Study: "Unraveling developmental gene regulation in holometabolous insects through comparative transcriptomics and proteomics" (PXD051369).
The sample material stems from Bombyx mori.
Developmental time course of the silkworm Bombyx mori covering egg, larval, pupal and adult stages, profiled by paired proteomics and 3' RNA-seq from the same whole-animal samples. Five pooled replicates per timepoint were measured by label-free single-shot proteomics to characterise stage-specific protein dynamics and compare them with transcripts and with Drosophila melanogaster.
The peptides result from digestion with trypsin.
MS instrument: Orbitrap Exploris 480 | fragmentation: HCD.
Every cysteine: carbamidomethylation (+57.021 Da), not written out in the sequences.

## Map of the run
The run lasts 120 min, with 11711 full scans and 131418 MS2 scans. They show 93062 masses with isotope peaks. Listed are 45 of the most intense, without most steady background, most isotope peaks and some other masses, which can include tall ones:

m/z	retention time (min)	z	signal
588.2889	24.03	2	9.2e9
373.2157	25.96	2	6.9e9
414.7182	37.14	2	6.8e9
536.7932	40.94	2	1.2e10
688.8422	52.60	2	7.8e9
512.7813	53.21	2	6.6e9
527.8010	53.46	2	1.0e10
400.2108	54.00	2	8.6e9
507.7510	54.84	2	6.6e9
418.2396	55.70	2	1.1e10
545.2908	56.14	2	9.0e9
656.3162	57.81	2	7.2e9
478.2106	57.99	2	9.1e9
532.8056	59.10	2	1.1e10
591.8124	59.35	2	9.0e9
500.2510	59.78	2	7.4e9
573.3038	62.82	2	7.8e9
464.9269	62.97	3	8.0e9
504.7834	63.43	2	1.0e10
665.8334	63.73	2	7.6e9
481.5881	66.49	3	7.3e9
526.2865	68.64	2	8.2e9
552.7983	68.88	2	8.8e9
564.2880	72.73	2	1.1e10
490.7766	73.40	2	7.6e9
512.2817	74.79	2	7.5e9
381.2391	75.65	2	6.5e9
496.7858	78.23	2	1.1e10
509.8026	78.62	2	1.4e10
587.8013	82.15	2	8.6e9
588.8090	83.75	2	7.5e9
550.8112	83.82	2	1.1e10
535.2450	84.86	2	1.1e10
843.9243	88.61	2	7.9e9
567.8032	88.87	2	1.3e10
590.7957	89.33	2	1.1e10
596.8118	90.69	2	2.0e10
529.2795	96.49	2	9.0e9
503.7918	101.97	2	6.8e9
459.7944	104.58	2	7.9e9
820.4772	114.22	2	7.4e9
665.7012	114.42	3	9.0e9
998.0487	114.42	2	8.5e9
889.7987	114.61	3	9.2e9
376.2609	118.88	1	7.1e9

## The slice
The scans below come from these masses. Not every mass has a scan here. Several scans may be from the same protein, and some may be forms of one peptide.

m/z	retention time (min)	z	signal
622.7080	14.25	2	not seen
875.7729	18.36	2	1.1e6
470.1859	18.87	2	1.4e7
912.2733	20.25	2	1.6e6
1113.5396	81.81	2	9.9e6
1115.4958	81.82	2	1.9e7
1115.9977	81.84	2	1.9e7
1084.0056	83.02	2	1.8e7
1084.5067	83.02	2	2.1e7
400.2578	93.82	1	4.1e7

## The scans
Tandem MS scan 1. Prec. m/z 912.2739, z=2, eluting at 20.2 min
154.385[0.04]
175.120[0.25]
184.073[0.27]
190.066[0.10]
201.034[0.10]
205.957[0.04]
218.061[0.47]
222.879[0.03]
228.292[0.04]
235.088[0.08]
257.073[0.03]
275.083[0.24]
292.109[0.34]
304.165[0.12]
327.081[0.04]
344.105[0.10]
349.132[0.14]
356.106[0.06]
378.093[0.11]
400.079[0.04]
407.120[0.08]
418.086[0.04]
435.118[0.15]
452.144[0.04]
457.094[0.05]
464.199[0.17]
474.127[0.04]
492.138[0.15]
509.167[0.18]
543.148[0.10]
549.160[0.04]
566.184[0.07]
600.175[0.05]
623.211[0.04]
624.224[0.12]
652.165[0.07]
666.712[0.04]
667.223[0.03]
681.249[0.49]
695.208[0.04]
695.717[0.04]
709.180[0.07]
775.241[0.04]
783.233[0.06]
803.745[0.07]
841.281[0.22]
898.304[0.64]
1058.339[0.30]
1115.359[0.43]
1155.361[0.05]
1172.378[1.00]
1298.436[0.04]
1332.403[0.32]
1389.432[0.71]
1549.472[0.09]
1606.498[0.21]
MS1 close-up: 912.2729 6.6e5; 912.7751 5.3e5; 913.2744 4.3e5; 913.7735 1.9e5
Proposed peptide: GCGCGCGGCGCGCCER
Probability correct: 0.99
Other possibilities: nothing close
What each peak is:
y1 175.120
y2 304.165
y3 464.199
y4 624.224
y5 681.249
y6 841.281
y7 898.304
y8 1058.339
y9 1115.359
y10 1172.378
y11 1332.403
y11²⁺ 666.712
y12 1389.432
y12²⁺ 695.208
y13 1549.472
y13²⁺ 775.241
y14 1606.498
y14²⁺ 803.745
b2 218.061
b3 275.083
b4 435.118
b5 492.138
b6 652.165
b7 709.180
y10-NH3 1155.361
b3-H2O 257.073
b5-H2O 474.127
a2 190.066
a4 407.120
internal CGC 378.093

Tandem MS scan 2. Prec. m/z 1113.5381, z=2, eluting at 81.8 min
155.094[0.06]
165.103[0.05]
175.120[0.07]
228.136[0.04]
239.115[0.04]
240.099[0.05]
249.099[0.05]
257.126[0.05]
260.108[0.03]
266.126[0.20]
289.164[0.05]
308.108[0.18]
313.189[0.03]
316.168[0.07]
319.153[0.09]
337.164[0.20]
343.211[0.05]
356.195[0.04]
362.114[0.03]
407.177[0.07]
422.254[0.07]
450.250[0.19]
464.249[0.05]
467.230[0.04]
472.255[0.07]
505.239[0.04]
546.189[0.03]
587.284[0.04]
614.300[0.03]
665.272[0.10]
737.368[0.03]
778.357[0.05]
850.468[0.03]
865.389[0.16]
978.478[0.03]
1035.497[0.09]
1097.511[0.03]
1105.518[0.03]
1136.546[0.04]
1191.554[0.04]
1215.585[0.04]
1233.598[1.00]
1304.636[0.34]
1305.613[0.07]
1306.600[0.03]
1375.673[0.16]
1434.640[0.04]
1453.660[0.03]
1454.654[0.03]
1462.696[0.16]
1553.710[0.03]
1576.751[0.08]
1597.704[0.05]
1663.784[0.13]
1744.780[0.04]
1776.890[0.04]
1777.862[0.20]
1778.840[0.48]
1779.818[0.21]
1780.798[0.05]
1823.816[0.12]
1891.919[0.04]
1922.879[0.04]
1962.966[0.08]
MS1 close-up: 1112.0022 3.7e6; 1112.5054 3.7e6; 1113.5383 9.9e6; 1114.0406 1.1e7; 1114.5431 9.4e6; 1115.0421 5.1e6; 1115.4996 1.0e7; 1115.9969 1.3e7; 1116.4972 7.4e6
Proposed peptide: FCVRSNSAAPTGLSICSENR
Probability correct: 0.90
Other possibilities: nothing close
What each peak is:
y1 175.120
y2 289.164
y4 505.239
y5 665.272
y6 778.357
y7 865.389
y8 978.478
y9 1035.497
y10 1136.546
y11 1233.598
y12 1304.636
y13 1375.673
y14 1462.696
y15 1576.751
y16 1663.784
b2 308.108
b3 407.177
y11-H2O 1215.585
b11-H2O²⁺ 587.284
internal CV 260.108
Likely also present: HQAIPGAVTLYGANMDDEPAR (2+, m/z 1113.54): b2 266.126, b3 337.164, y3 343.211, b4 450.250, y4 472.255

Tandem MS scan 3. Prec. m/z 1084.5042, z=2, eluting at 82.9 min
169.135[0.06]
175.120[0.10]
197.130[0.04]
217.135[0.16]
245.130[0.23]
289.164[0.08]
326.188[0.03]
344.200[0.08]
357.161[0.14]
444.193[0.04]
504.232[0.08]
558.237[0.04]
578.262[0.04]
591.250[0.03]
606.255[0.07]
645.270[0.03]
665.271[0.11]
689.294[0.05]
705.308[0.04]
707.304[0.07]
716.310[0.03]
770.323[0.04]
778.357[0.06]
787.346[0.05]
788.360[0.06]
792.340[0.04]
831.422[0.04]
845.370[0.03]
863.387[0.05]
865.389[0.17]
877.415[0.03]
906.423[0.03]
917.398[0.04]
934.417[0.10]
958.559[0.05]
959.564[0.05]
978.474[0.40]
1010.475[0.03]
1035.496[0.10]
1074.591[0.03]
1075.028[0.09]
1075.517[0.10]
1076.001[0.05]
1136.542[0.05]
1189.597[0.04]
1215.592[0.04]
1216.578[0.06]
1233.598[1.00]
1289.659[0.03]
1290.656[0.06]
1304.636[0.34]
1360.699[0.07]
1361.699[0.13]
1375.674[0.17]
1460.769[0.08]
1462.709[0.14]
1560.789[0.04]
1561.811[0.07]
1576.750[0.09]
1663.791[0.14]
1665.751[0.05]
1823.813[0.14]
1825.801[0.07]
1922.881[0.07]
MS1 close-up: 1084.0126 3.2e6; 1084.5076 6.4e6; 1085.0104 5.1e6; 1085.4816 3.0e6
Proposed peptide: FPVCSNSAAPTGLSICSENR with an M+1 precursor
Probability correct: 0.99
Other possibilities: nothing close
What each peak is:
y1 175.120
y2 289.164
y5 665.271
y6 778.357
y7 865.389
y8 978.474
y9 1035.496
y10 1136.542
y11 1233.598
y12 1304.636
y13 1375.674
y14 1462.709
y15 1576.750
y16 1663.791
y17 1823.813
y18 1922.881
y19²⁺ 1010.475
b2 245.130
b3 344.200
b4 504.232
b6 705.308
b7 792.340
b9 934.417
y11-H2O 1215.592
y11-NH3 1216.578
b3-H2O 326.188
b8-H2O 845.370
a2 217.135
a9 906.423
internal PV-CO 169.135
internal PV 197.130
internal PVC 357.161
internal PVCS 444.193
internal PVCSN 558.237
internal PVCSNS 645.270

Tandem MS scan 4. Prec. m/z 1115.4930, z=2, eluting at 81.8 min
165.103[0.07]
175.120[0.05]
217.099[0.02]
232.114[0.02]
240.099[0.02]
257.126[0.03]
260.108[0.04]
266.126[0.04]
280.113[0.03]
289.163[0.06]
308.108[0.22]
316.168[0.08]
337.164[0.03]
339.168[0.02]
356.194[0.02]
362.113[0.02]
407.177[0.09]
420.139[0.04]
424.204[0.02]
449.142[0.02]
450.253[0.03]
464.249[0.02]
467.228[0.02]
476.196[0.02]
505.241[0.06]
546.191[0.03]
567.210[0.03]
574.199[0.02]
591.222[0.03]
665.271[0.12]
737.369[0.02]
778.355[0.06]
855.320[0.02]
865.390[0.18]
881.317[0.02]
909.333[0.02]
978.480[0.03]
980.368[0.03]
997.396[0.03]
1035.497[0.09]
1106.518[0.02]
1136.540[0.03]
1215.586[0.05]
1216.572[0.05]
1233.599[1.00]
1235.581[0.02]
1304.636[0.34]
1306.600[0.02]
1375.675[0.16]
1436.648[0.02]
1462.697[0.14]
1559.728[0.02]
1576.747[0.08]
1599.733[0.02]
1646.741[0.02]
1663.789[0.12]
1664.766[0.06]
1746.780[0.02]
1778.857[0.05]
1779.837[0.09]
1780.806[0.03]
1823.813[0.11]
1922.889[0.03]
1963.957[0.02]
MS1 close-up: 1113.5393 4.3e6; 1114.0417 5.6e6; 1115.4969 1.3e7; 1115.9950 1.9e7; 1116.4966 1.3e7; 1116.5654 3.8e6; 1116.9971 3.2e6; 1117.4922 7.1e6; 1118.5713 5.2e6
Proposed peptide: FCVCSNSAAPTGLSICSENR
Probability correct: 0.99
Other possibilities: nothing close
What each peak is:
y1 175.120
y2 289.163
y4 505.241
y5 665.271
y6 778.355
y7 865.390
y8 978.480
y9 1035.497
y10 1136.540
y11 1233.599
y12 1304.636
y13 1375.675
y14 1462.697
y15 1576.747
y16 1663.789
y17 1823.813
y18 1922.889
b2 308.108
b3 407.177
b4 567.210
b7 855.320
b9 997.396
y11-H2O 1215.586
y11-NH3 1216.572
y15-NH3 1559.728
y16-NH3 1646.741
b8-NH3 909.333
b9-NH3 980.368
a2 280.113
internal CV-CO 232.114
internal CV 260.108
internal CSN 362.113
internal CVC 420.139

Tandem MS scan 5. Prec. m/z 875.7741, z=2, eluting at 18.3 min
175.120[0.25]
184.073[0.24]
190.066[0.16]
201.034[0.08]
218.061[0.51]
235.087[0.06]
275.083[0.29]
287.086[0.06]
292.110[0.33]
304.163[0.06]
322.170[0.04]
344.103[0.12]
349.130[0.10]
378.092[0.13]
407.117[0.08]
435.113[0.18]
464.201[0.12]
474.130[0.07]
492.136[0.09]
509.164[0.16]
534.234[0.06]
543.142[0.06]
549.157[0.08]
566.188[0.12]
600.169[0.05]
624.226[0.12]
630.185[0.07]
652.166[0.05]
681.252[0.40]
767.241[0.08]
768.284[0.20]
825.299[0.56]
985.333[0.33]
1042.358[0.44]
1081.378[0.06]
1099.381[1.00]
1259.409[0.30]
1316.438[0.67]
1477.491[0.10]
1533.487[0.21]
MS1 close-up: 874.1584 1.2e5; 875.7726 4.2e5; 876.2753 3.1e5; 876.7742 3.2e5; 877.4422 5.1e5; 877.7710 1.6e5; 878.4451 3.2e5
Proposed peptide: GCGCGCGGCGSGCCER
Probability correct: 0.99
Other possibilities: nothing close
What each peak is:
y1 175.120
y2 304.163
y3 464.201
y4 624.226
y5 681.252
y6 768.284
y7 825.299
y8 985.333
y9 1042.358
y10 1099.381
y11 1259.409
y12 1316.438
y14 1533.487
y14²⁺ 767.241
b2 218.061
b3 275.083
b4 435.113
b5 492.136
b6 652.166
y10-H2O 1081.378
b5-H2O 474.130
a2 190.066
a4 407.117
internal CGC 378.092

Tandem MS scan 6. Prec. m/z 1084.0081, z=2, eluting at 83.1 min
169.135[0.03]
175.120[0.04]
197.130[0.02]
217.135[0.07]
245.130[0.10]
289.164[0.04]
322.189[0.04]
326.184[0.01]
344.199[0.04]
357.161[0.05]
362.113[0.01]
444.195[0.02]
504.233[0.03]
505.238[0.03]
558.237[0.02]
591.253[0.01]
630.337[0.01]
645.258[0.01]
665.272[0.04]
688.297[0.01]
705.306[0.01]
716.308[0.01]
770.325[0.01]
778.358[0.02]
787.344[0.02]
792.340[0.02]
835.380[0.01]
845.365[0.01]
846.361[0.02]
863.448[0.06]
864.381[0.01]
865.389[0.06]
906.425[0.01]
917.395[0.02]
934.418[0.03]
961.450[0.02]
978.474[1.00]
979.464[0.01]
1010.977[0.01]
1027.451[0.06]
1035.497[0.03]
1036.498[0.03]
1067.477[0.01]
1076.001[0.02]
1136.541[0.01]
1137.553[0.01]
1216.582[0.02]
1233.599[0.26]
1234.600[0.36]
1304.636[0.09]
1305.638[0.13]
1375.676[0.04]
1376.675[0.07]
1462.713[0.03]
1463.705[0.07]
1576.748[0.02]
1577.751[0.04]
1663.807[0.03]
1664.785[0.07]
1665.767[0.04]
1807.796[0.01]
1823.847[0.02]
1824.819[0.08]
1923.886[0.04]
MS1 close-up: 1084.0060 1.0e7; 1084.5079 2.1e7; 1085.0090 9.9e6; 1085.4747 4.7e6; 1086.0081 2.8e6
Proposed peptide: FPVCSNSAAPTGLSICSENR
Probability correct: 0.99
Other possibilities: nothing close
What each peak is:
y1 175.120
y2 289.164
y4 505.238
y5 665.272
y6 778.358
y7 865.389
y8 978.474
y9 1035.497
y10 1136.541
y11 1233.599
y12 1304.636
y13 1375.676
y14 1462.713
y15 1576.748
b2 245.130
b3 344.199
b4 504.233
b6 705.306
b7 792.340
b9 934.418
y8-NH3 961.450
y11-NH3 1216.582
b8-H2O 845.365
b9-NH3 917.395
a2 217.135
a9 906.425
internal PV-CO 169.135
internal PV 197.130
internal PVC 357.161
internal CSN 362.113
internal PVCS 444.195
internal PVCSN 558.237
y9 M+1 1036.498
y10 M+1 1137.553
y11 M+1 1234.600
y12 M+1 1305.638
y13 M+1 1376.675

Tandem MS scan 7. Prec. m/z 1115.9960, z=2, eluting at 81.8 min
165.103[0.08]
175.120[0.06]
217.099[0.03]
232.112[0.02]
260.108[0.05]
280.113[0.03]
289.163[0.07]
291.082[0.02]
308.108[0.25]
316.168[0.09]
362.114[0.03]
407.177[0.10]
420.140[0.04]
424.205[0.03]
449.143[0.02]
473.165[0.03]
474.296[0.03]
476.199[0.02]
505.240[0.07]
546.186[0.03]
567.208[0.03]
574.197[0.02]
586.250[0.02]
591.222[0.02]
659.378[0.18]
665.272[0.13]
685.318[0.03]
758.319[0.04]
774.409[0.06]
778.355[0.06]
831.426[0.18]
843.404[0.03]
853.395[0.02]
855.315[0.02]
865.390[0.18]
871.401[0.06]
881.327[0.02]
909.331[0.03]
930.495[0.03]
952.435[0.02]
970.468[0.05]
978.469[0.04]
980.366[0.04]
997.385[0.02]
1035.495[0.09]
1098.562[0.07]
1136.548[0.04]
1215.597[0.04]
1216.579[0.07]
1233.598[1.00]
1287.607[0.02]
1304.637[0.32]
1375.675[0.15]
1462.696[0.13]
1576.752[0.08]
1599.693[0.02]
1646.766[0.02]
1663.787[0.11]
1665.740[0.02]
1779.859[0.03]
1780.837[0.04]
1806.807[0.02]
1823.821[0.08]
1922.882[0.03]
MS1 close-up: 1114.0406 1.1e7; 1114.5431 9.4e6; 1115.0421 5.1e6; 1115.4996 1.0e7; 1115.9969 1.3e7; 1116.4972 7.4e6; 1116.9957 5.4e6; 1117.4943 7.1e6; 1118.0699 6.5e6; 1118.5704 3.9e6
Proposed peptide: FCVCSNSAAPTGLSICSENR with an M+1 precursor
Probability correct: 0.99
Other possibilities: nothing close
What each peak is:
y1 175.120
y2 289.163
y4 505.240
y5 665.272
y6 778.355
y7 865.390
y8 978.469
y9 1035.495
y10 1136.548
y11 1233.598
y12 1304.637
y13 1375.675
y14 1462.696
y15 1576.752
y16 1663.787
y17 1823.821
y18 1922.882
b2 308.108
b3 407.177
b4 567.208
b7 855.315
b9 997.385
y11-H2O 1215.597
y11-NH3 1216.579
y12-NH3 1287.607
y16-NH3 1646.766
b8-NH3 909.331
b9-NH3 980.366
a2 280.113
internal CV-CO 232.112
internal CV 260.108
internal CSN 362.114
internal CVC 420.140

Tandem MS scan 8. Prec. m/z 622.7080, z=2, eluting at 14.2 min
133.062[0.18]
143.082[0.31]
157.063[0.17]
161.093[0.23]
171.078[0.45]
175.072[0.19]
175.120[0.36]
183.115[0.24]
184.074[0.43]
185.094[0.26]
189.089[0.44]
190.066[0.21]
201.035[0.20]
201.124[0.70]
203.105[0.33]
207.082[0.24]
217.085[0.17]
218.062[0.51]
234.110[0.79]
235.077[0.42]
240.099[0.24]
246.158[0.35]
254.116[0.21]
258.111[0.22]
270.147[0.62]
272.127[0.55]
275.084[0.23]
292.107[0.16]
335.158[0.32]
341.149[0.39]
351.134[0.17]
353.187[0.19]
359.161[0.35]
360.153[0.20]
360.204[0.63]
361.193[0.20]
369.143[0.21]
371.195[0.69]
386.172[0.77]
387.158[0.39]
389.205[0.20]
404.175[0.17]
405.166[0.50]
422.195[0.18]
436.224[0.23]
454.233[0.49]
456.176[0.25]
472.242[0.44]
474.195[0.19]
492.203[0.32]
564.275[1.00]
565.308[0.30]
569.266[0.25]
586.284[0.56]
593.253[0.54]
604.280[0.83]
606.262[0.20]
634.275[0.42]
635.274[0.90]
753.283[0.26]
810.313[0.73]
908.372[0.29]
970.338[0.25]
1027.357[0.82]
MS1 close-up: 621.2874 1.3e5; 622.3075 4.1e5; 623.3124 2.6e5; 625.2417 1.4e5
Proposed peptide: GCGCGCGGCGSR
Probability correct: 0.95
Other possibilities: nothing close
What each peak is:
y1 175.120
y6 593.253
y7 753.283
y8 810.313
y9 970.338
y10 1027.357
b2 218.062
b3 275.084
a2 190.066

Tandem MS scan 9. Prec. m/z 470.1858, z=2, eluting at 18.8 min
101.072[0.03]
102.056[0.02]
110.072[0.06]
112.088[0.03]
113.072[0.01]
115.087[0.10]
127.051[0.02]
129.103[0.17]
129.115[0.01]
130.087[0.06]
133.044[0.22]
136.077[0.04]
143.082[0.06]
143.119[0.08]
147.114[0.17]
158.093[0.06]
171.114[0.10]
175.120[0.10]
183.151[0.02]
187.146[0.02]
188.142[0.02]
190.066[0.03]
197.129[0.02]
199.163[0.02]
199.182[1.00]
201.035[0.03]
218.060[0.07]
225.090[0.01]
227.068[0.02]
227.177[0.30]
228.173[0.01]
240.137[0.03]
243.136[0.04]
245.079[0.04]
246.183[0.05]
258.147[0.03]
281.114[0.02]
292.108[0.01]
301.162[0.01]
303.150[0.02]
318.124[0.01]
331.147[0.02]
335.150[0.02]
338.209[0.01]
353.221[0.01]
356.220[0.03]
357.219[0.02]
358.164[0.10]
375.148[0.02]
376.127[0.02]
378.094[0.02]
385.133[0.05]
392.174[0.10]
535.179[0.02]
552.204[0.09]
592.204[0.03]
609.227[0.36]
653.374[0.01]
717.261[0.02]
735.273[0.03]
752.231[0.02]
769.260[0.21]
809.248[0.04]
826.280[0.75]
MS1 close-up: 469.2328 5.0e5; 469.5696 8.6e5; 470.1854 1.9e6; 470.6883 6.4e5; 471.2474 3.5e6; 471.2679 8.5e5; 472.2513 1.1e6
Proposed peptide: IGCGCGCR
Probability correct: 0.99
Other possibilities: nothing close
What each peak is:
y1 175.120
y2 335.150
y3 392.174
y4 552.204
y5 609.227
y6 769.260
y6²⁺ 385.133
y7 826.280
b2 171.114
b3 331.147
y1-NH3 158.093
y2-NH3 318.124
y3-NH3 375.148
y4-NH3 535.179
y5-NH3 592.204
y6-NH3 752.231
y7-NH3 809.248
a2 143.119
a3 303.150
internal GC-CO 190.066
internal GC 218.060
internal CGC 378.094
imm. R-NH3 112.088
imm. R 129.115
imm. C(cam) 133.044

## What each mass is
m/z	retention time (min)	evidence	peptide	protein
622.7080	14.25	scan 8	GCGCGCGGCGSR	a variant or close relative of Chorion class high-cysteine HCB protein 12 (P05688)
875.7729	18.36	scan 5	GCGCGCGGCGSGCCER	a variant or close relative of Chorion class high-cysteine HCB protein 12 (P05688)
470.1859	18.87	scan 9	IGCGCGCR	a variant or close relative of Chorion class high-cysteine HCB protein 12 (P05688)
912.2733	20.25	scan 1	GCGCGCGGCGCGCCER	a variant or close relative of Chorion class high-cysteine HCB protein 12 (P05688)
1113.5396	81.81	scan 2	FCVRSNSAAPTGLSICSENR	a variant or close relative of Chorion class high-cysteine HCB protein 12 (P05688)
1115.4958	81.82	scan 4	FCVCSNSAAPTGLSICSENR	a variant or close relative of Chorion class high-cysteine HCB protein 12 (P05688)
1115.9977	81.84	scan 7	FCVCSNSAAPTGLSICSENR with an M+1 precursor	a variant or close relative of Chorion class high-cysteine HCB protein 12 (P05688)
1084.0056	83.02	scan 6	FPVCSNSAAPTGLSICSENR	a variant or close relative of Chorion class high-cysteine HCB protein 12 (P05688)
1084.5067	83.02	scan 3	FPVCSNSAAPTGLSICSENR with an M+1 precursor	a variant or close relative of Chorion class high-cysteine HCB protein 12 (P05688)
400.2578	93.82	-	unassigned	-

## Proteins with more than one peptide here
- Scans 1, 2, 3, 4, 5, 6, 7, 8 and 9: 7 peptides of Chorion class high-cysteine HCB protein 12 (P05688) or of its close relatives.